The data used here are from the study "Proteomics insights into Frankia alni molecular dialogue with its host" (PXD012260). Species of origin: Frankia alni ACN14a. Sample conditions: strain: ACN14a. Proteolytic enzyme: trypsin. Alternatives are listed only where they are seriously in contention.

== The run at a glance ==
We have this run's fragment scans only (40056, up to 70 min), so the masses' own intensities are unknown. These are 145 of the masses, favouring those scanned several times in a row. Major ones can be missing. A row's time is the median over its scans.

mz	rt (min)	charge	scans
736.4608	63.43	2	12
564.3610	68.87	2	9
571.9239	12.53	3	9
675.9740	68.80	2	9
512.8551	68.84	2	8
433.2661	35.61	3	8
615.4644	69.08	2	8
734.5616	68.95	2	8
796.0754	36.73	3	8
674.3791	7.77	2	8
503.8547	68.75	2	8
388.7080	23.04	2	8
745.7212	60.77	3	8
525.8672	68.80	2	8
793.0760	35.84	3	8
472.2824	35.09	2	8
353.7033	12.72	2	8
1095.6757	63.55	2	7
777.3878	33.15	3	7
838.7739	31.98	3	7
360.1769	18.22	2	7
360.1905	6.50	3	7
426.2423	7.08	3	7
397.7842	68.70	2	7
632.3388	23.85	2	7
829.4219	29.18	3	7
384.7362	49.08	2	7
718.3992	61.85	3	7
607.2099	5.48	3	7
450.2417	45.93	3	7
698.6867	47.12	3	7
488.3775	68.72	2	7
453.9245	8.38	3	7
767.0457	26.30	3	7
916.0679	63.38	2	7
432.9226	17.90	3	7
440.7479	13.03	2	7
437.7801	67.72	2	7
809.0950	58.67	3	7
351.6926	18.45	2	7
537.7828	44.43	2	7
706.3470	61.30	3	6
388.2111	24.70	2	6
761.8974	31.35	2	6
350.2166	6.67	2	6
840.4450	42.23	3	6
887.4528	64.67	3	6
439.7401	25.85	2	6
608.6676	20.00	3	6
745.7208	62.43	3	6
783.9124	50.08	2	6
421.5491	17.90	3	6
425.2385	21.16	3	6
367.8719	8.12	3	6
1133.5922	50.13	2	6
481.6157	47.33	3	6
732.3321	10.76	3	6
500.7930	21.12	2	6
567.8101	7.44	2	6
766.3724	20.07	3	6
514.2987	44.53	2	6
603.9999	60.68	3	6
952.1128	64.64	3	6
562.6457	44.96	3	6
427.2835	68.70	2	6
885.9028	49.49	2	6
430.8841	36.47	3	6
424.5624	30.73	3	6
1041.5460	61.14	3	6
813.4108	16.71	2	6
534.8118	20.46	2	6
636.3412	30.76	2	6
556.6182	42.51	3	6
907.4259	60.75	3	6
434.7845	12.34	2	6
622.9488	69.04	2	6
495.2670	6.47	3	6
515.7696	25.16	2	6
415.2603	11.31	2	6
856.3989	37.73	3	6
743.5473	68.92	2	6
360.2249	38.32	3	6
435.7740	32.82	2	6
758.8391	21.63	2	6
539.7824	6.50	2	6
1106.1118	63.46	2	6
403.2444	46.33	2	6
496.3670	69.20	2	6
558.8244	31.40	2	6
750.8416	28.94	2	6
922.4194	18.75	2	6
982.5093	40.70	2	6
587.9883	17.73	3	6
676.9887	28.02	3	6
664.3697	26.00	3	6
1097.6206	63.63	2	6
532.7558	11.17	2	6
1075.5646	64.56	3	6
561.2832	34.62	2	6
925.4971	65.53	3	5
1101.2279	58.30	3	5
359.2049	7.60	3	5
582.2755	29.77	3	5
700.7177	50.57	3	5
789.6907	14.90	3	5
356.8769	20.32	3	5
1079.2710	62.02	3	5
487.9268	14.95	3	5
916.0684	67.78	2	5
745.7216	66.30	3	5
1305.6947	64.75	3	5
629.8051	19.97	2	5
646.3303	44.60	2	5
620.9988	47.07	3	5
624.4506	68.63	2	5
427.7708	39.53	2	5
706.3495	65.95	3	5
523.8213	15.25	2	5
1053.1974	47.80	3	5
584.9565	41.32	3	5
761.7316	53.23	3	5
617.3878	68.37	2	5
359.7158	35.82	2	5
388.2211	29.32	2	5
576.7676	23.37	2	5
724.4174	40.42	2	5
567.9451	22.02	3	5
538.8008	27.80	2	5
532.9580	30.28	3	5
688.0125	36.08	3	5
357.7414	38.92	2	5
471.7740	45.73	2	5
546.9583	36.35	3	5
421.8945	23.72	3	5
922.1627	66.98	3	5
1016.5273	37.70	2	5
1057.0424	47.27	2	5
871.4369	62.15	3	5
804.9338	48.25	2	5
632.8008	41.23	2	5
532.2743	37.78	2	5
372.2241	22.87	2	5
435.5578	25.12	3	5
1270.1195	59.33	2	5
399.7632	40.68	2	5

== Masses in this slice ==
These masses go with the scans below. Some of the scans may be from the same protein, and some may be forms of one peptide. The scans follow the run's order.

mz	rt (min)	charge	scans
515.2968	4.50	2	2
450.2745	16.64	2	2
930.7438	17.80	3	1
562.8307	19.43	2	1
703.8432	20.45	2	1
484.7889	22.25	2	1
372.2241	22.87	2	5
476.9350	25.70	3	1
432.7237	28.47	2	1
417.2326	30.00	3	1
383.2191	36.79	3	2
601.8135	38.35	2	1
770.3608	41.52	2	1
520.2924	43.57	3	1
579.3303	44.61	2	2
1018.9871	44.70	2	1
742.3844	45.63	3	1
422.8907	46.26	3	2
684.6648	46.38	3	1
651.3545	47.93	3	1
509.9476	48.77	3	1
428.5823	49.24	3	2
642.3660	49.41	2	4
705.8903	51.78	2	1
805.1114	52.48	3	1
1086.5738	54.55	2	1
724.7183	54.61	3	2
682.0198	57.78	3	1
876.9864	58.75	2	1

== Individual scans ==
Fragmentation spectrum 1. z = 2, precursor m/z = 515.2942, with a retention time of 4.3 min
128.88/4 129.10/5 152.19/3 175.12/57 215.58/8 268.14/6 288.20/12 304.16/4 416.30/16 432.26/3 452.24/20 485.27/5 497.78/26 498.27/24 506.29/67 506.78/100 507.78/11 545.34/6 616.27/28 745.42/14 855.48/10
Ion assignments: y1+ +R 175.12 | y2+ +E 304.16 | y3+ +K 432.26 | y4+ +L 545.34 | y6+ +AE 745.42 | b7+ 855.48 | b2-NH3+ 268.14 | precursor-H2O++ 506.29 | precursor-NH3++ 506.78
Candidates:
1) QRAELKER [99%]
Source protein: Integration host factor-like protein (Partial) putative coiled-coil domain (FRAAL5232, Q0RF83)

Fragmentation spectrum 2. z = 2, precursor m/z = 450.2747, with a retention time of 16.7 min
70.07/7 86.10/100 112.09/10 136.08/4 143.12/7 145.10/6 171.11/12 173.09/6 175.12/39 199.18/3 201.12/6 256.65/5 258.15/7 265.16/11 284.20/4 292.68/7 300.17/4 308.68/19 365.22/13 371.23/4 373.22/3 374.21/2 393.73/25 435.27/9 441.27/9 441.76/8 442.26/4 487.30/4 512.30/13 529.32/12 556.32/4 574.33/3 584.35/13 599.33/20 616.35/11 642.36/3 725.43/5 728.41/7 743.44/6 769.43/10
Ion assignments: y1+ +R 175.12 | y4+ +PTR 529.32 | y4++ 265.16 | y5+ +S 616.35 | y5++ 308.68 | y6++ +I 365.22 | y7++ +G 393.73 | b2+ +LG 171.11 | b3+ +I 284.20 | b4+ +S 371.23 | b7+ +PTR 725.43 | y4-NH3+ 512.30 | y4-NH3++ 256.65 | y5-NH3+ 599.33 | y5-NH3++ 300.17 | y7-NH3+ 769.43 | a2+ 143.12 | precursor-H2O++ 441.27 | precursor-NH3++ 441.76 | internal IS 201.12 | internal GIS 258.15 | imm P 70.07 | imm L/I 86.10 | imm R-NH3 112.09
Candidates:
1) LGISPTRR [99%]
Source protein: Integration host factor-like protein (Partial) putative coiled-coil domain (FRAAL5232, Q0RF83)

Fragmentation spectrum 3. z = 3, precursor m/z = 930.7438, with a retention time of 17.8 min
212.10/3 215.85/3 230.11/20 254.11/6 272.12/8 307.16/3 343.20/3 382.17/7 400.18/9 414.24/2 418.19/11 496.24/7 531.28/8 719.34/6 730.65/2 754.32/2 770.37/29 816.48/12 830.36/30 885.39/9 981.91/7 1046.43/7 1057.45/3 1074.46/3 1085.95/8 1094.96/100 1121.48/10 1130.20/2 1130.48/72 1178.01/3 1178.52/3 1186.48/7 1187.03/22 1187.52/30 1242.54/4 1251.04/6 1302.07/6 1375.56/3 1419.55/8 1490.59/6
Ion assignments: y6+ 770.37 | y7+ +D 885.39 | y9+ +GD 1057.45 | y10+ +E 1186.48 | y14++ 830.36 | y17++ +TSD 981.91 | y18++ +E 1046.43 | y19++ +P 1094.96 | y20++ +A 1130.48 | y21++ +I 1187.03 | y22++ +Q 1251.04 | b4+ 418.19 | b5+ +I 531.28 | y19-H2O++ 1085.95 | y20-H2O++ 1121.48 | y21-H2O++ 1178.01 | y21-NH3++ 1178.52 | y22-NH3++ 1242.54 | b3-H2O+ 272.12 | b4-H2O+ 400.18 | internal TQ-H2O 212.10 | internal TQ 230.11 | internal TQI 343.20
Candidates:
1) STTQIAPETSDTRTDEGDDHSHYAR [90%]
Source protein: DUF3039 domain-containing protein (FRAAL0909, Q0RS90)

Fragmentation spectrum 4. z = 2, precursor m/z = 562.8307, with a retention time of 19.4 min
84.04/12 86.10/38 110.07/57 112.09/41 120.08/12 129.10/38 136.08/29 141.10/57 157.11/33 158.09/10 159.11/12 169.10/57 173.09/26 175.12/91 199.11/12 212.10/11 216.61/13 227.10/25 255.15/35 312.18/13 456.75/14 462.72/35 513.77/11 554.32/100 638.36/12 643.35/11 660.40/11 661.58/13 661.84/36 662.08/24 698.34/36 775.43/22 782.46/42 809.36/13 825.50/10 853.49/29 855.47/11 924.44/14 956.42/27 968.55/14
Ion assignments: y1+ +R 175.12 | y9+ 855.47 | y10+ +I 968.55 | b7+ 643.35 | b9+ +PL 853.49 | y1-H2O+ 157.11 | y1-NH3+ 158.09 | y2-NH3+ 255.15 | a9+ 825.50 | precursor-NH3++ 554.32 | imm L/I 86.10 | imm R-NH3 112.09
Candidates:
1) RITSGGAPLPR [95%]
Source protein: Acyl-CoA synthetase (Long-chain-fatty-acid--CoA ligase) (FRAAL0735, Q0RSQ2)

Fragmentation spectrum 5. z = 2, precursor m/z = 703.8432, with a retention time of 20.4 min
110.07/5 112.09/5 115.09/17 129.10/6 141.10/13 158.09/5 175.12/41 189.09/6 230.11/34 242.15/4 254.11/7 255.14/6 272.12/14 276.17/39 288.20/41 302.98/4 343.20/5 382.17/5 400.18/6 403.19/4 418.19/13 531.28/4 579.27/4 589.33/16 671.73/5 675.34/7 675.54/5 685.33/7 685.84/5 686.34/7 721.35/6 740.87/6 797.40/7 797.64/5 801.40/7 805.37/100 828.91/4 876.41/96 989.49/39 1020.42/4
Against scan 3, this peptide measures about 1383.54 Da lighter. The peaks in common include scan 3's b4+ and b5+. Shifted by that mass, divided by the ion's charge: scan 3's y19++ to 403.19 (y7++ here).
Ion assignments: y1+ +R 175.12 | y2+ +T 276.17 | y5+ +TSD 579.27 | y7+ +PE 805.37 | y7++ 403.19 | y8+ +A 876.41 | y9+ +I 989.49 | b2+ +ST 189.09 | b4+ +TQ 418.19 | b5+ +I 531.28 | y1-NH3+ 158.09 | b3-H2O+ 272.12 | b4-H2O+ 400.18 | internal TQ 230.11 | internal QI 242.15 | internal TQI 343.20 | imm R-NH3 112.09
Candidates:
1) STTQIAPETSDTR [99%]
Source protein: DUF3039 domain-containing protein (FRAAL0909, Q0RS90)

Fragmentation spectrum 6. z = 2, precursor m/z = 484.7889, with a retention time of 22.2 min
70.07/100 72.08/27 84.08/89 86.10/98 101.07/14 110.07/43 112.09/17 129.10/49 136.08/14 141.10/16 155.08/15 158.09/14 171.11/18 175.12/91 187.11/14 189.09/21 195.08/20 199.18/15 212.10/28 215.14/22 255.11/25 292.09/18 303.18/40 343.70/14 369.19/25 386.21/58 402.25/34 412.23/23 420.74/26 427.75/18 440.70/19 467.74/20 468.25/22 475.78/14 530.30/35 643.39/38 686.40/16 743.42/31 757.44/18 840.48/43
Ion assignments: y1+ +R 175.12 | y6+ 686.40 | y6++ 343.70 | y7+ +G 743.42 | y8+ +P 840.48 | y8++ 420.74 | y1-NH3+ 158.09 | y8-NH3++ 412.23 | precursor-H2O++ 475.78 | imm P 70.07 | imm V 72.08 | imm K-NH3 84.08 | imm L/I 86.10 | imm R-NH3 112.09
Candidates:
1) KPGPAVLMR [99%]
Source protein: Acyl-CoA synthetase (Long-chain-fatty-acid--CoA ligase) (FRAAL0735, Q0RSQ2)
Probably co-isolated: NPNLQVGAR (2+, m/z 484.77): b2+ 212.10 | y3+ 303.18 | y4+ 402.25 | y5+ 530.30 | y6+ 643.39 | y7+ 757.44

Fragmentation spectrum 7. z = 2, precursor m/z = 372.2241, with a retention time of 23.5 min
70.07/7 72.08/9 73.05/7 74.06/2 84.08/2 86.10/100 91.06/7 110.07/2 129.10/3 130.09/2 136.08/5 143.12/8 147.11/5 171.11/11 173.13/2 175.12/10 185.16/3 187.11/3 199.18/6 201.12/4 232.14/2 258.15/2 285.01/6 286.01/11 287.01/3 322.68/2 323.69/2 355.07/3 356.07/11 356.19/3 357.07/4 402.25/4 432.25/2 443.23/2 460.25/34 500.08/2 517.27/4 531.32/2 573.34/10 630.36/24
Against scan 2, this peptide measures about 156.10 Da lighter. Recurring here: scan 2's b2+ and y1+. Moved by the same mass: scan 2's y5+ to 460.25 (y4+ here).
Ion assignments: y1+ +R 175.12 | y4+ +SPT 460.25 | y5+ +I 573.34 | y6+ +G 630.36 | b2+ +LG 171.11 | y3-NH3+ 356.19 | y4-NH3+ 443.23 | a2+ 143.12 | internal IS-CO 173.13 | internal IS 201.12 | internal GIS 258.15 | imm P 70.07 | imm T 74.06 | imm L/I 86.10
Candidates:
1) LGISPTR [98%]
Source protein: Integration host factor-like protein (Partial) putative coiled-coil domain (FRAAL5232, Q0RF83)

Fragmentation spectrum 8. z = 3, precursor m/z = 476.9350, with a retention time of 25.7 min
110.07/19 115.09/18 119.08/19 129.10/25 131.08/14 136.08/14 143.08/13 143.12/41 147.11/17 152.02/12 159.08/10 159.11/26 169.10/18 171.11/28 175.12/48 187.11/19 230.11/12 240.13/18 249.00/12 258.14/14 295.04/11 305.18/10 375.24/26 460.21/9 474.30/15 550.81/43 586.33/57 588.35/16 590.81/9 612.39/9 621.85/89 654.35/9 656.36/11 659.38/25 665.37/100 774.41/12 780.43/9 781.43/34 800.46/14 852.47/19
Ion assignments: y1+ +R 175.12 | y8+ 800.46 | y11++ +GSR 550.81 | y12++ +A 586.33 | y13++ +A 621.85 | y14++ +S 665.37 | b2+ +VS 187.11 | b3+ +A 258.14 | y14-H2O++ 656.36 | b2-H2O+ 169.10 | b3-H2O+ 240.13 | a2+ 159.11 | internal AA-CO 115.09 | internal SA-CO 131.08 | internal AA 143.08 | internal GI-CO 143.12 | internal SA 159.08 | internal GI 171.11 | internal SAA 230.11
Candidates:
1) VSAAGSRPTGISLGR [90%]
Source protein: Acyl-CoA synthetase (Long-chain-fatty-acid--CoA ligase) (FRAAL0735, Q0RSQ2)

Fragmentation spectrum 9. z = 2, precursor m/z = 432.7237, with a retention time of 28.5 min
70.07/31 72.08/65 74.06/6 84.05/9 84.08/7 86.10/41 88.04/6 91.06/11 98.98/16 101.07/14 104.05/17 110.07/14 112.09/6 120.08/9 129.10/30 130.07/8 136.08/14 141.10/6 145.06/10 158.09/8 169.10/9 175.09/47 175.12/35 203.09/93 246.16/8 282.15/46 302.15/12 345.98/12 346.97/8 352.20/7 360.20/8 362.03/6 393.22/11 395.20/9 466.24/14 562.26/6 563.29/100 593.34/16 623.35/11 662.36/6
Ion assignments: y1+ +R 175.12 | y3+ +YG 395.20 | y4+ +A 466.24 | y5+ +P 563.29 | y5++ 282.15 | y6+ +V 662.36 | b2+ +MA 203.09 | b3+ +V 302.15 | y1-NH3+ 158.09 | a2+ 175.09 | internal PA-CO 141.10 | internal PA 169.10 | imm P 70.07 | imm V 72.08 | imm M 104.05 | imm R-NH3 112.09 | imm Y 136.08
Candidates:
1) MAVPAYGR [95%]
Source protein: Hydrolase (FRAAL0572, Q0RT55)

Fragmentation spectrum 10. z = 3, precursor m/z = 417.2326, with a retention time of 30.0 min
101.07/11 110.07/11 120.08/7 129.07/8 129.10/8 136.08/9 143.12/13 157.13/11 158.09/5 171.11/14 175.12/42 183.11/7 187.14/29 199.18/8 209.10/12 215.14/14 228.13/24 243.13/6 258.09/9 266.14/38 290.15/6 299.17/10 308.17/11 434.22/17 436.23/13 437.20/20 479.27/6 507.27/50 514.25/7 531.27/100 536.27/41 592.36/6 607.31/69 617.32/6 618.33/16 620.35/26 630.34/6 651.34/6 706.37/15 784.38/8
Ion assignments: y1+ +R 175.12 | y3+ +C(cam)V 434.22 | y4+ +P 531.27 | y4++ 266.14 | y5+ +V 630.34 | b2+ +AH 209.10 | b3+ +V 308.17 | b4+ +Q 436.23 | b5+ +A 507.27 | b6+ +L 620.35 | y1-NH3+ 158.09 | y4-NH3+ 514.25 | a5+ 479.27 | a6+ 592.36 | internal VQ 228.13 | internal PC(cam) 258.09 | internal VQA 299.17 | imm Q 101.07 | imm H 110.07
Candidates:
1) AHVQALVPC(cam)VR [99%]
Source protein: tRNA N6-adenosine threonylcarbamoyltransferase (tsaD, Q0RM11)

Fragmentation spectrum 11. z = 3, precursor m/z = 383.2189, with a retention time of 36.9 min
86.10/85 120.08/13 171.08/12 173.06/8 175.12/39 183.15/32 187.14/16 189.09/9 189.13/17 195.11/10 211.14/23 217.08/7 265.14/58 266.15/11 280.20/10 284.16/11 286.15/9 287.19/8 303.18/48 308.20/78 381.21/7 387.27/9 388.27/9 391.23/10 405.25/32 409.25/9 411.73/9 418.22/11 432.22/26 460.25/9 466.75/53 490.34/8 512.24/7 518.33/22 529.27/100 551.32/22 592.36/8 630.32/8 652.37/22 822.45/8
Ion assignments: y1+ +R 175.12 | y2+ +Q 303.18 | y3+ +E 432.22 | y4+ +P 529.27 | y4++ 265.14 | y5+ +T 630.32 | b2+ +PL 211.14 | b3+ +P 308.20 | b4+ +P 405.25 | b5+ +L 518.33 | y2-NH3+ 286.15 | y4-NH3+ 512.24 | y7-H2O+ 822.45 | y7-H2O++ 411.73 | y8-H2O++ 460.25 | a2+ 183.15 | a3+ 280.20 | a5+ 490.34 | internal PP 195.11 | internal PPLT 409.25 | imm L/I 86.10
Candidates:
1) PLPPLTPEQR [99%]
Source protein: Integration host factor-like protein (Partial) putative coiled-coil domain (FRAAL5232, Q0RF83)

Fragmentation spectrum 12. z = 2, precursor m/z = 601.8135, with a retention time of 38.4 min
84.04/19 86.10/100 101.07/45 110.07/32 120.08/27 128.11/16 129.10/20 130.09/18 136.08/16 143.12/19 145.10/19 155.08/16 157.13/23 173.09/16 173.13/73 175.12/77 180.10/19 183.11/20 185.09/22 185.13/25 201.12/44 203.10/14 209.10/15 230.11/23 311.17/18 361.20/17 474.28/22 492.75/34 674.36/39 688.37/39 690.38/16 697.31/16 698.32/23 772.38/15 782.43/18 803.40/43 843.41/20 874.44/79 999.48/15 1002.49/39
Ion assignments: y1+ +R 175.12 | y2+ +W 361.20 | y3+ +L 474.28 | y5+ +AE 674.36 | y6+ +E 803.40 | y7+ +A 874.44 | y8+ +Q 1002.49 | b2+ +VT 201.12 | y8-H2O++ 492.75 | b2-H2O+ 183.11 | b3-H2O+ 311.17 | a2+ 173.13 | internal TQ 230.11 | imm E-H2O 84.04 | imm L/I 86.10 | imm Q 101.07
Candidates:
1) VTQAEAELWR [99%]
Source protein: Thioesterase involved in non-ribosomal peptide biosynthesis (FRAAL3859, Q0RJ13)

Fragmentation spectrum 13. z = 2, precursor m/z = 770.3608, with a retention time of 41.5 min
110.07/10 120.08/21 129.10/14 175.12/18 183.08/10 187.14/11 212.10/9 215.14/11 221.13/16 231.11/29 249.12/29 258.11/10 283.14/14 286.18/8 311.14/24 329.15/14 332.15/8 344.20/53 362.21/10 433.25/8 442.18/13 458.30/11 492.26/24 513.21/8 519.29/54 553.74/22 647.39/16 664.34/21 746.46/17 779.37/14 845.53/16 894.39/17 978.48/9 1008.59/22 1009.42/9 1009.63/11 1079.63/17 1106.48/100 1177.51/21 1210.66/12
Ion assignments: y1+ +R 175.12 | y4+ +PGY 492.26 | y6+ +AT 664.34 | y7+ +D 779.37 | y8+ +D 894.39 | y9+ +D 1009.42 | y10+ +P 1106.48 | y10++ 553.74 | y11+ +A 1177.51 | b2+ +FT 249.12 | b3+ +I 362.21 | b4+ +A 433.25 | b2-H2O+ 231.11 | b3-H2O+ 344.20 | a2+ 221.13 | internal TI-CO 187.14 | internal TI 215.14 | internal TIA 286.18 | imm F 120.08
Candidates:
1) FTIAPDDDATPGYR picked at isotope +1 [90%]
Probably co-isolated: EAGAMAYVVKPFQK (2+, m/z 769.91): b3+ 258.11 | b4+ 329.15 | y4+ 519.29 | y5+ 647.39 | y6+ 746.46 | y7+ 845.53 | y8+ 1008.59 | y9+ 1079.63 | y10+ 1210.66

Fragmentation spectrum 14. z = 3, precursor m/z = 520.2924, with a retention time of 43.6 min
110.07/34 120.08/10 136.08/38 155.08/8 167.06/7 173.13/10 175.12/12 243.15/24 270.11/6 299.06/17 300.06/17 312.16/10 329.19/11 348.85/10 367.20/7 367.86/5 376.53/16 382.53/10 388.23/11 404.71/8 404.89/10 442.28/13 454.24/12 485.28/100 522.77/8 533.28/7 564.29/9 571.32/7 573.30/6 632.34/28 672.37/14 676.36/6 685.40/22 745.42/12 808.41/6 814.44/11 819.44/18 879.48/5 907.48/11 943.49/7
Ion assignments: y1+ +R 175.12 | y4+ +GVG 388.23 | y5+ +P 485.28 | y5++ 243.15 | y7+ +SL 685.40 | y8+ +E 814.44 | b5+ 533.28 | b6+ +V 632.34 | b7+ +L 745.42 | b9-H2O+ 943.49 | internal PG 155.08
Candidates:
1) M(ox)KVSAVLESLPGVGR [99%]
Source protein: Integration host factor-like protein (Partial) putative coiled-coil domain (FRAAL5232, Q0RF83)

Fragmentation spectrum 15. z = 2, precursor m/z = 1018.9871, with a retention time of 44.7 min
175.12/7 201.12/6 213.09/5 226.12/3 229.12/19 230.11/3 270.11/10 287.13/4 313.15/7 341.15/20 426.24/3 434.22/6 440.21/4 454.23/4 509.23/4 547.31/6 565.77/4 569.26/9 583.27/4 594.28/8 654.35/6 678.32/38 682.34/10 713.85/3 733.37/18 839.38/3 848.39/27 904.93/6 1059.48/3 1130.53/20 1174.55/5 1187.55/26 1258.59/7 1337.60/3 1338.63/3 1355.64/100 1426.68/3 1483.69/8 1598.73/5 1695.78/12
Ion assignments: y1+ +R 175.12 | y3+ +C(cam)V 434.22 | y4+ +I 547.31 | y6+ +GE 733.37 | y7+ +D 848.39 | y10+ +PGQ 1130.53 | y10++ 565.77 | y11+ +G 1187.55 | y11++ 594.28 | y12+ +A 1258.59 | y13+ +P 1355.64 | y13++ 678.32 | y14+ +A 1426.68 | y14++ 713.85 | y15+ +G 1483.69 | y16+ +D 1598.73 | y17+ +P 1695.78 | y18++ +L 904.93 | b2+ +VE 229.12 | b7+ 682.34 | y17-H2O++ 839.38 | a2+ 201.12 | a7+ 654.35 | internal PD 213.09 | internal GAP 226.12 | internal PDG 270.11 | internal PDGA 341.15 | internal PDGAPA 509.23
Candidates:
1) VELPDGAPAGPGQDGEIC(cam)VR [99%]
Source protein: Acyl-CoA synthetase (Long-chain-fatty-acid--CoA ligase) (FRAAL0735, Q0RSQ2)

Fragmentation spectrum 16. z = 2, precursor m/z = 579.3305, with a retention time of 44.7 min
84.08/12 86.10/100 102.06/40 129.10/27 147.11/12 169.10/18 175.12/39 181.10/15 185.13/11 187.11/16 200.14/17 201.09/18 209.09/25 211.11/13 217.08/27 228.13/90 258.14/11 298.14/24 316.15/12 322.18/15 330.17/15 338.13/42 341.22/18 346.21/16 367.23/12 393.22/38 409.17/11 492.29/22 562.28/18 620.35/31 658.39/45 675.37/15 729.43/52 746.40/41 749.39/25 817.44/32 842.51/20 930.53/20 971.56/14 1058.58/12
Ion assignments: y1+ +K 147.11 | y3+ +AQ 346.21 | y5+ +TD 562.28 | y6+ +L 675.37 | y7+ +A 746.40 | y8+ +A 817.44 | y9+ +L 930.53 | b2+ +IN 228.13 | b3+ +L 341.22 | y1-H2O+ 129.10 | y2-NH3+ 258.14 | b2-NH3+ 211.11 | a2+ 200.14 | internal LTD 330.17 | imm K-NH3 84.08 | imm L/I 86.10
Candidates:
1) INLAALTDAQK [99%]
Source protein: Hydrolase (FRAAL0572, Q0RT55)
Probably co-isolated: VSELAGEILAR (2+, m/z 579.33): y1+ 175.12 | b2+ 187.11 | b3+ 316.15 | y6+ 658.39 | y7+ 729.43 | y8+ 842.51 | y9+ 971.56 | y10+ 1058.58

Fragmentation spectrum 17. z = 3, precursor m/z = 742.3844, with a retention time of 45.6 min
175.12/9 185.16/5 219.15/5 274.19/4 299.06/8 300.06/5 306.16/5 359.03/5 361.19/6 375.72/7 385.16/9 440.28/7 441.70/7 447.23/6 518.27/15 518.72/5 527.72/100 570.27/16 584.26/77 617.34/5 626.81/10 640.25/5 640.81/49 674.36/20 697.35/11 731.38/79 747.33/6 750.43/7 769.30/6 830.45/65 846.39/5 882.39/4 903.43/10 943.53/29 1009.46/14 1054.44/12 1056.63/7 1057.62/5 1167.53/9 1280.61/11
Ion assignments: y1+ +R 175.12 | y4+ +ANS 447.23 | y5+ +A 518.27 | y6+ +V 617.34 | y7+ +G 674.36 | y8+ +G 731.38 | y9+ +V 830.45 | y10+ +I 943.53 | b5+ 640.25 | b6+ +E 769.30 | b6++ 385.16 | b7+ +I 882.39 | b7++ 441.70 | b9+ +GD 1054.44 | b9++ 527.72 | b10+ +L 1167.53 | b10++ 584.26 | b11+ +L 1280.61 | b11++ 640.81 | b12++ +I 697.35 | b9-H2O++ 518.72
Candidates:
1) AC(cam)RDHEIGDLLIVGGVAANSR picked at isotope +2 [99%]
Source protein: tRNA N6-adenosine threonylcarbamoyltransferase (tsaD, Q0RM11)

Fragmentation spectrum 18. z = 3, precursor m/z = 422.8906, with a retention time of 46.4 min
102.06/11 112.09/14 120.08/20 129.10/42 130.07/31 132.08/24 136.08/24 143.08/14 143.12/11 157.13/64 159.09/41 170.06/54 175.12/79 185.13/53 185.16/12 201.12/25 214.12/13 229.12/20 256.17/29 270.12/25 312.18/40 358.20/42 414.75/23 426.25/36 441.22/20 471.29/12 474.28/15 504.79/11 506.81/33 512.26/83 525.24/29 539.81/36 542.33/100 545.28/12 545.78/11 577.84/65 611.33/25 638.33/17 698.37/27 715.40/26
Ion assignments: y1+ +R 175.12 | y2+ +H 312.18 | y3+ +E 441.22 | y4+ +A 512.26 | y5+ +V 611.33 | b4-H2O+ 525.24 | b5-H2O+ 638.33 | imm E 102.06 | imm R-NH3 112.09 | imm W 159.09
Candidates:
1) QWLDLVAEHR [99%]
Source protein: Acyl-CoA synthetase (Long-chain-fatty-acid--CoA ligase) (FRAAL0735, Q0RSQ2)

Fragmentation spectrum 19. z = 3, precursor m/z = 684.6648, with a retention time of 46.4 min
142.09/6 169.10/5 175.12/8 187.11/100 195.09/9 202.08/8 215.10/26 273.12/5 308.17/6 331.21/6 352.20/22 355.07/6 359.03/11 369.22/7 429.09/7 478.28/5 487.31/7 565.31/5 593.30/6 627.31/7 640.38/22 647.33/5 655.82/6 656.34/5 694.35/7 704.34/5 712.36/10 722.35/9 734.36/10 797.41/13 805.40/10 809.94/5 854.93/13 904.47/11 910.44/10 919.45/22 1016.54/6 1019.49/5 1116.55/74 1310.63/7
Ion assignments: y1+ +R 175.12 | y3+ +VG 331.21 | y6+ +C(cam)GV 647.33 | y7+ +S 734.36 | y8+ +A 805.40 | y9+ +V 904.47 | y10+ +D 1019.49 | y11+ +P 1116.55 | y12++ +H 627.31 | y13+ +G 1310.63 | y13++ 655.82 | y14++ +L 712.36 | y16++ +GL 797.41 | y17++ +D 854.93 | y18++ +E 919.45 | b2+ +DV 215.10 | y18-H2O++ 910.44 | a2+ 187.11 | internal GH 195.09 | internal LGH 308.17
Candidates:
1) DVEDGLLGHPDVASC(cam)GVVGR [99%]
Source protein: Acyl-CoA synthetase (Long-chain-fatty-acid--CoA ligase) (FRAAL0735, Q0RSQ2)

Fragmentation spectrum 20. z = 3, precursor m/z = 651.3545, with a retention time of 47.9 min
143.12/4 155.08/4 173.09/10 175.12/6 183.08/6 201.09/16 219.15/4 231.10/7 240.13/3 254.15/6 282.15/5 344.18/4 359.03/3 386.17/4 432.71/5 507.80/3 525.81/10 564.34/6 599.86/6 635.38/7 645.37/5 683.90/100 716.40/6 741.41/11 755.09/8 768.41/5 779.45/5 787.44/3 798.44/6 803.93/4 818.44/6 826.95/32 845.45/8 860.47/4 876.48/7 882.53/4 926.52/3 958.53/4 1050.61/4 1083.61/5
Ion assignments: y1+ +R 175.12 | y9++ 507.80 | y10++ +L 564.34 | y11++ +A 599.86 | y12++ +A 635.38 | y13++ +P 683.90 | y14++ +D 741.41 | y15++ +N 798.44 | y16++ +G 826.95 | y17++ +V 876.48 | b2+ +EA 201.09 | y7-NH3+ 779.45 | y8-NH3+ 926.52 | y16-NH3++ 818.44 | b2-H2O+ 183.08 | b3-H2O+ 282.15 | a2+ 173.09 | internal PAA 240.13 | internal VGND 386.17
Candidates:
1) EAVGNDPAALAFPRPLTGR [90%]
Source protein: tRNA N6-adenosine threonylcarbamoyltransferase (tsaD, Q0RM11)

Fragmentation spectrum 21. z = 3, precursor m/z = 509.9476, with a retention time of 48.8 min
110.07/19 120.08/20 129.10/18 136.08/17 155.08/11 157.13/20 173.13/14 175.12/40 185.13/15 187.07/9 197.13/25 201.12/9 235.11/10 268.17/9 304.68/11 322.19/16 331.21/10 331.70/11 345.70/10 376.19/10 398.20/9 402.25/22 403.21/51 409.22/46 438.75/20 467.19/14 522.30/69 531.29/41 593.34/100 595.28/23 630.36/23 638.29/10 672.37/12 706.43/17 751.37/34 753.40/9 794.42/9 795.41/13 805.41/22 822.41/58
Ion assignments: y1+ +R 175.12 | y3+ +SF 409.22 | y4+ +L 522.30 | y5+ +A 593.34 | y6+ +L 706.43 | b2+ +LA 185.13 | b3+ +H 322.19 | b8+ 751.37 | b8++ 376.19 | b9+ +A 822.41 | a2+ 157.13 | a9+ 794.42 | internal SI-CO 173.13 | internal DA 187.07 | internal SI 201.12 | internal SF 235.11 | imm H 110.07 | imm F 120.08
Candidates:
1) LAHGGSIDALALSFR [99%]
Source protein: Acyl-CoA thioesterase II (FRAAL6303, Q0RCA1)
Probably co-isolated: AQDDAVGELVEAGVR (3+, m/z 510.26): y3+ 331.21 | y4+ 402.25 | y5+ 531.29 | y6+ 630.36

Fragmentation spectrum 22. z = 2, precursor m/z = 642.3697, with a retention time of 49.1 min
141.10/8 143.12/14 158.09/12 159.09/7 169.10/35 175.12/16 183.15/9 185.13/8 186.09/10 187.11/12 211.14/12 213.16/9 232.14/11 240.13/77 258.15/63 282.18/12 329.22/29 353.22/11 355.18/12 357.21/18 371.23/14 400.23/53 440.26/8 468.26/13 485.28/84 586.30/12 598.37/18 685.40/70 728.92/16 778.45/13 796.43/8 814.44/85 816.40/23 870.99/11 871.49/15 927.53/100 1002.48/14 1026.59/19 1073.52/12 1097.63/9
Relative to scan 14, this peptide measures about 275.13 Da lighter. Recurring here: scan 14's y1+, y5+, y7+ and y8+. Shifted by that mass: that scan's b5+ to 258.15 (b3+ here), b6+ to 357.21 (b4+ here).
Ion assignments: y1+ +R 175.12 | y2+ +G 232.14 | y5+ +PGV 485.28 | y6+ +L 598.37 | y7+ +S 685.40 | y8+ +E 814.44 | y9+ +L 927.53 | y10+ +V 1026.59 | y11+ +A 1097.63 | b2+ +VS 187.11 | b3+ +A 258.15 | b4+ +V 357.21 | y1-NH3+ 158.09 | y5-NH3+ 468.26 | y8-H2O+ 796.43 | b2-H2O+ 169.10 | b3-H2O+ 240.13 | a4+ 329.22 | internal LP-CO 183.15 | internal LP 211.14 | internal VL 213.16 | internal SAVL 371.23
Candidates:
1) VSAVLESLPGVGR [99%]
Source protein: Integration host factor-like protein (Partial) putative coiled-coil domain (FRAAL5232, Q0RF83)

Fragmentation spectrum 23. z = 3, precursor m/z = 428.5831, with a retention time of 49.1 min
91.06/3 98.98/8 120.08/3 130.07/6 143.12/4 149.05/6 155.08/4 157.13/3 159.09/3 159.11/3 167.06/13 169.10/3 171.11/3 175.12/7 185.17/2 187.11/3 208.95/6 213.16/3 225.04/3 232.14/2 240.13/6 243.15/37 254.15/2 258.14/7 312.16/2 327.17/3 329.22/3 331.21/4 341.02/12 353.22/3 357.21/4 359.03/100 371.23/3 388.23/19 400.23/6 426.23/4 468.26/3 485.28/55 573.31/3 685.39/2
Same neutral mass as scan 22, in a different charge state and at about the same time. The peaks in common include that scan's b2+, b3+, b4+, y1+, y2+, y5+ and y7+.
Ion assignments: y1+ +R 175.12 | y2+ +G 232.14 | y3+ +V 331.21 | y4+ +G 388.23 | y5+ +P 485.28 | y5++ 243.15 | y7+ +SL 685.39 | b2+ +VS 187.11 | b3+ +A 258.14 | b4+ +V 357.21 | y5-NH3+ 468.26 | b2-H2O+ 169.10 | b3-H2O+ 240.13 | a2+ 159.11 | internal AV-CO 143.12 | internal PG 155.08 | internal AV 171.11 | internal VL-CO 185.17 | internal VL 213.16 | internal PGV 254.15
Candidates:
1) VSAVLESLPGVGR [99%]
Source protein: Integration host factor-like protein (Partial) putative coiled-coil domain (FRAAL5232, Q0RF83)

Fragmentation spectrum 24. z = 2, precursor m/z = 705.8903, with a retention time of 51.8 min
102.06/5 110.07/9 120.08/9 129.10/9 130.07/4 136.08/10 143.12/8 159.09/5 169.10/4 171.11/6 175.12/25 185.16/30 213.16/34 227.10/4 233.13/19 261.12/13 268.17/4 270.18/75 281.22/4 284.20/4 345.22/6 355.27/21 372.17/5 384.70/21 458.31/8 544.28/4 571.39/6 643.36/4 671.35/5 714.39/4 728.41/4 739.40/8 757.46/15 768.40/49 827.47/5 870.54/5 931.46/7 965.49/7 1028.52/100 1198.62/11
Ion assignments: y1+ +R 175.12 | y7+ 671.35 | y8+ +P 768.40 | y8++ 384.70 | y9+ +Y 931.46 | y10+ +P 1028.52 | y12+ +GL 1198.62 | b2+ +VL 213.16 | b3+ +G 270.18 | a2+ 185.16 | internal LG-CO 143.12 | internal PA 169.10 | internal LG 171.11 | internal PY-CO 233.13 | internal PY 261.12 | internal GLP 268.17 | internal LGL 284.20 | imm Y 136.08
Candidates:
1) VLGLPYPGGPAVDR [99%]
Source protein: tRNA N6-adenosine threonylcarbamoyltransferase (tsaD, Q0RM11)

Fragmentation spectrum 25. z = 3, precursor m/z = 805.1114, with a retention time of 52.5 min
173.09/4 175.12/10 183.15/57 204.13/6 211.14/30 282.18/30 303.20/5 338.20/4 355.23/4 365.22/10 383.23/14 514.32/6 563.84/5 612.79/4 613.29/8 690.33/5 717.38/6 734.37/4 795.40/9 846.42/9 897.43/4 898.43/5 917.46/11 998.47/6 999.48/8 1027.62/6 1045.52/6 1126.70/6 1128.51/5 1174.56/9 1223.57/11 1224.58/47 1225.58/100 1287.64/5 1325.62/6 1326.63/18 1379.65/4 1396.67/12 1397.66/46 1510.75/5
Ion assignments: y2+ +GK 204.13 | y3+ +V 303.20 | y7+ 717.38 | y8+ +E 846.42 | y9+ +A 917.46 | y10+ +Q 1045.52 | y11+ +E 1174.56 | y12+ +L 1287.64 | b10+ 1027.62 | b11++ +V 563.84
Candidates:
1) LKKAETTLAAVLEQAEADEVVGK [90%]
Source protein: Integration host factor-like protein (Partial) putative coiled-coil domain (FRAAL5232, Q0RF83)

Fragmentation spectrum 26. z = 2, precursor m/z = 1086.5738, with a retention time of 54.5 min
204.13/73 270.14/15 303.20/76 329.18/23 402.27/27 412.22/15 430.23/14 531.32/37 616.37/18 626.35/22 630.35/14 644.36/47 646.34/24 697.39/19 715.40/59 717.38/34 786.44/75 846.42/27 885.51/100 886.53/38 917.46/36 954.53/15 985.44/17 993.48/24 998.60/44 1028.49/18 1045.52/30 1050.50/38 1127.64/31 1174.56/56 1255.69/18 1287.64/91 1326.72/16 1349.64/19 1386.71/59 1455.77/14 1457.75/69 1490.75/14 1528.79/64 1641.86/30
Compared with scan 25, the neutral mass is about 241.18 Da lighter. The peaks in common include scan 25's y2+, y3+, y7+, y8+, y9+, y10+, y11+ and y12+. Shifted by that mass: scan 25's b10+ to 786.44 (b8+ here).
Ion assignments: y2+ +GK 204.13 | y3+ +V 303.20 | y4+ +V 402.27 | y5+ +E 531.32 | y6+ +D 646.34 | y7+ +A 717.38 | y8+ +E 846.42 | y9+ +A 917.46 | y10+ +Q 1045.52 | y11+ +E 1174.56 | y12+ +L 1287.64 | y13+ +V 1386.71 | y14+ +A 1457.75 | y15+ +A 1528.79 | b3+ +KAE 329.18 | b4+ +T 430.23 | b6+ +TL 644.36 | b7+ +A 715.40 | b8+ +A 786.44 | b9+ +V 885.51 | b10+ +L 998.60 | b11+ +E 1127.64 | b12+ +Q 1255.69 | b13+ +A 1326.72 | b14+ +E 1455.77 | y10-NH3+ 1028.49 | b4-H2O+ 412.22 | b6-H2O+ 626.35 | b7-H2O+ 697.39 | a6+ 616.37
Candidates:
1) KAETTLAAVLEQAEADEVVGK [99%]
Source protein: Integration host factor-like protein (Partial) putative coiled-coil domain (FRAAL5232, Q0RF83)

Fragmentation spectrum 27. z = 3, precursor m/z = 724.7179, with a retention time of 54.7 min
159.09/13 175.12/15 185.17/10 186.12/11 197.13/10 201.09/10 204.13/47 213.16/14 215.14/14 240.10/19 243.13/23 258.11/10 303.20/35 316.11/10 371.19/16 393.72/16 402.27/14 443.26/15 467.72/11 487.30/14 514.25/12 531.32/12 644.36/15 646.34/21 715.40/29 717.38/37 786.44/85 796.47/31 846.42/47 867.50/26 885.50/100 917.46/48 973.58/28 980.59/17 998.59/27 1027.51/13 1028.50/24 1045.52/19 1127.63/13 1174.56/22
Same neutral mass as scan 26, in a different charge state and at about the same time. The peaks in common include scan 26's y4+, y5+, y6+, y7+, y8+, y9+, y10+ and y11+.
Ion assignments: y2+ +GK 204.13 | y3+ +V 303.20 | y4+ +V 402.27 | y5+ +E 531.32 | y6+ +D 646.34 | y7+ +A 717.38 | y8+ +E 846.42 | y9+ +A 917.46 | y10+ +Q 1045.52 | y11+ +E 1174.56 | b6+ 644.36 | b7+ +A 715.40 | b8+ +A 786.44 | b8++ 393.72 | b9+ +V 885.50 | b9++ 443.26 | b10+ +L 998.59 | b11+ +E 1127.63 | y2-H2O+ 186.12 | y10-H2O+ 1027.51 | y10-NH3+ 1028.50 | b5-NH3+ 514.25 | b9-H2O+ 867.50 | internal VL-CO 185.17 | internal TL-H2O 197.13 | internal AE 201.09 | internal VL 213.16 | internal TL 215.14 | internal EQ-H2O 240.10 | internal LE 243.13 | internal EQ 258.11 | internal EAD 316.11 | internal LEQ 371.19
Candidates:
1) KAETTLAAVLEQAEADEVVGK [99%]
Source protein: Integration host factor-like protein (Partial) putative coiled-coil domain (FRAAL5232, Q0RF83)

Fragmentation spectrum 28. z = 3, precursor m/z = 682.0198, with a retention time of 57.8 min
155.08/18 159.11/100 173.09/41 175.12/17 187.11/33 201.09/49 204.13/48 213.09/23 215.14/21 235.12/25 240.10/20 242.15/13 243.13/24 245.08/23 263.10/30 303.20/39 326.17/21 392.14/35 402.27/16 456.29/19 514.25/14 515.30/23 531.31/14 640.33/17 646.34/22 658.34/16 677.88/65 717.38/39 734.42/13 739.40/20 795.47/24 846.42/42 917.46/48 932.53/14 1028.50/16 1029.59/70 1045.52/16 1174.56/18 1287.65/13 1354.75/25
Compared with scan 27, the neutral mass is about 128.09 Da lighter. Shared peaks include that scan's y4+, y5+, y6+, y7+, y8+, y9+, y10+ and y11+. Shifted by that mass: scan 27's b8+ to 658.34 (b7+ here).
Ion assignments: y2+ +GK 204.13 | y3+ +V 303.20 | y4+ +V 402.27 | y5+ +E 531.31 | y6+ +D 646.34 | y7+ +A 717.38 | y8+ +E 846.42 | y9+ +A 917.46 | y10+ +Q 1045.52 | y11+ +E 1174.56 | y12+ +L 1287.65 | b2+ +AE 201.09 | b7+ 658.34 | y2-NH3+ 187.11 | y10-NH3+ 1028.50 | y10-H2O++ 514.25 | b7-H2O+ 640.33 | b8-H2O+ 739.40 | a2+ 173.09 | internal TL 215.14 | internal AAV 242.15 | internal LE 243.13 | internal DE 245.08
Candidates:
1) AETTLAAVLEQAEADEVVGK [99%]
Source protein: Integration host factor-like protein (Partial) putative coiled-coil domain (FRAAL5232, Q0RF83)

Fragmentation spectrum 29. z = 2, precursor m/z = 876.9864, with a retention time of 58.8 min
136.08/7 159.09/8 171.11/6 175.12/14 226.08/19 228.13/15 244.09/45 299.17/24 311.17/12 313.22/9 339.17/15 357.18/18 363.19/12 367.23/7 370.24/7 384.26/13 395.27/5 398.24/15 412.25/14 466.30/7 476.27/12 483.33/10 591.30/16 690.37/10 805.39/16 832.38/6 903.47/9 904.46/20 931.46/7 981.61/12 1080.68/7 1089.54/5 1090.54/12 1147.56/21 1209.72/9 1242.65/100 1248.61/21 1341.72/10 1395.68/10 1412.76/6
Ion assignments: y1+ +R 175.12 | y8+ 931.46 | y11+ +PTL 1242.65 | y12+ +V 1341.72 | y13+ +A 1412.76 | b2+ +LG 171.11 | b3+ +G 228.13 | b5+ +LA 412.25 | a5+ 384.26 | internal GGLA 299.17 | imm W 159.09
Candidates:
1) LGGLAVPTLVVWGEADR [90%]
Source protein: Hydrolase (FRAAL0572, Q0RT55)
Probably co-isolated: ENLFTGWVDVDLSEK (2+, m/z 876.43): b2+ 244.09 | b3+ 357.18 | y3+ 363.19 | y4+ 476.27 | y5+ 591.30 | y6+ 690.37 | y7+ 805.39 | y8+ 904.46 | y9+ 1090.54 | y10+ 1147.56 | y11+ 1248.61 | y12+ 1395.68

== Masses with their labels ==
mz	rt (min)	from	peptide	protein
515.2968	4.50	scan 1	QRAELKER	Integration host factor-like protein (Partial) putative coiled-coil domain (Q0RF83)
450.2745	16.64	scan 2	LGISPTRR	Integration host factor-like protein (Partial) putative coiled-coil domain (Q0RF83)
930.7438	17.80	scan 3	STTQIAPETSDTRTDEGDDHSHYAR	DUF3039 domain-containing protein (Q0RS90)
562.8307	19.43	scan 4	RITSGGAPLPR	Acyl-CoA synthetase (Long-chain-fatty-acid--CoA ligase) (Q0RSQ2)
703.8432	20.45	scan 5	STTQIAPETSDTR	DUF3039 domain-containing protein (Q0RS90)
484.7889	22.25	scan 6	KPGPAVLMR	Acyl-CoA synthetase (Long-chain-fatty-acid--CoA ligase) (Q0RSQ2)
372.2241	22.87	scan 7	LGISPTR	Integration host factor-like protein (Partial) putative coiled-coil domain (Q0RF83)
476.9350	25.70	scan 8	VSAAGSRPTGISLGR	Acyl-CoA synthetase (Long-chain-fatty-acid--CoA ligase) (Q0RSQ2)
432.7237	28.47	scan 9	MAVPAYGR	Hydrolase (Q0RT55)
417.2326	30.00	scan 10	AHVQALVPC(cam)VR	tsaD
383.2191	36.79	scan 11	PLPPLTPEQR	Integration host factor-like protein (Partial) putative coiled-coil domain (Q0RF83)
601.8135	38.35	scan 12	VTQAEAELWR	Thioesterase involved in non-ribosomal peptide biosynthesis (Q0RJ13)
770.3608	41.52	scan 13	FTIAPDDDATPGYR picked at isotope +1	-
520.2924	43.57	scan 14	M(ox)KVSAVLESLPGVGR	Integration host factor-like protein (Partial) putative coiled-coil domain (Q0RF83)
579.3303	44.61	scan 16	INLAALTDAQK	Hydrolase (Q0RT55)
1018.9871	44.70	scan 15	VELPDGAPAGPGQDGEIC(cam)VR	Acyl-CoA synthetase (Long-chain-fatty-acid--CoA ligase) (Q0RSQ2)
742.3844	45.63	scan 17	AC(cam)RDHEIGDLLIVGGVAANSR picked at isotope +2	tsaD
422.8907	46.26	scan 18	QWLDLVAEHR	Acyl-CoA synthetase (Long-chain-fatty-acid--CoA ligase) (Q0RSQ2)
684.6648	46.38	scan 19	DVEDGLLGHPDVASC(cam)GVVGR	Acyl-CoA synthetase (Long-chain-fatty-acid--CoA ligase) (Q0RSQ2)
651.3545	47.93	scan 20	EAVGNDPAALAFPRPLTGR	tsaD
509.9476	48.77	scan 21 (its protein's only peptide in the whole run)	LAHGGSIDALALSFR	Acyl-CoA thioesterase II (Q0RCA1) (rests on one peptide)
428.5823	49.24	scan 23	VSAVLESLPGVGR	Integration host factor-like protein (Partial) putative coiled-coil domain (Q0RF83)
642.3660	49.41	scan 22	VSAVLESLPGVGR	Integration host factor-like protein (Partial) putative coiled-coil domain (Q0RF83)
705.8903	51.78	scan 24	VLGLPYPGGPAVDR	tsaD
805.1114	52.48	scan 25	LKKAETTLAAVLEQAEADEVVGK	Integration host factor-like protein (Partial) putative coiled-coil domain (Q0RF83)
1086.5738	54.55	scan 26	KAETTLAAVLEQAEADEVVGK	Integration host factor-like protein (Partial) putative coiled-coil domain (Q0RF83)
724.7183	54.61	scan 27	KAETTLAAVLEQAEADEVVGK	Integration host factor-like protein (Partial) putative coiled-coil domain (Q0RF83)
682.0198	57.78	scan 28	AETTLAAVLEQAEADEVVGK	Integration host factor-like protein (Partial) putative coiled-coil domain (Q0RF83)
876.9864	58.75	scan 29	LGGLAVPTLVVWGEADR	Hydrolase (Q0RT55)

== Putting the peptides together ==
- Scans 1, 2, 7, 11, 14, 22, 23, 25, 26, 27 and 28: 9 peptides of Integration host factor-like protein (Partial) putative coiled-coil domain (FRAAL5232, Q0RF83). These scans cover residues 2-11, 24-54, 62-76 and 86-93 of its 112 residues.
- Scans 3 and 5: 2 peptides of DUF3039 domain-containing protein (FRAAL0909, Q0RS90). These scans cover residues 2-26 of its 74 residues.
- Scans 4, 6, 8, 15, 18 and 19: 6 peptides of Acyl-CoA synthetase (Long-chain-fatty-acid--CoA ligase) (FRAAL0735, Q0RSQ2). These scans cover residues 4-18, 261-269, 275-284, 313-323, 375-394 and 453-472 of its 582 residues.
- Scans 9, 16 and 29: 3 peptides of Hydrolase (FRAAL0572, Q0RT55). These scans cover residues 152-162 and 189-213 of its 261 residues.
- Scans 10, 17, 20 and 24: 4 peptides of tRNA N6-adenosine threonylcarbamoyltransferase (tsaD, Q0RM11). These scans cover residues 55-65, 179-211 and 263-283 of its 356 residues.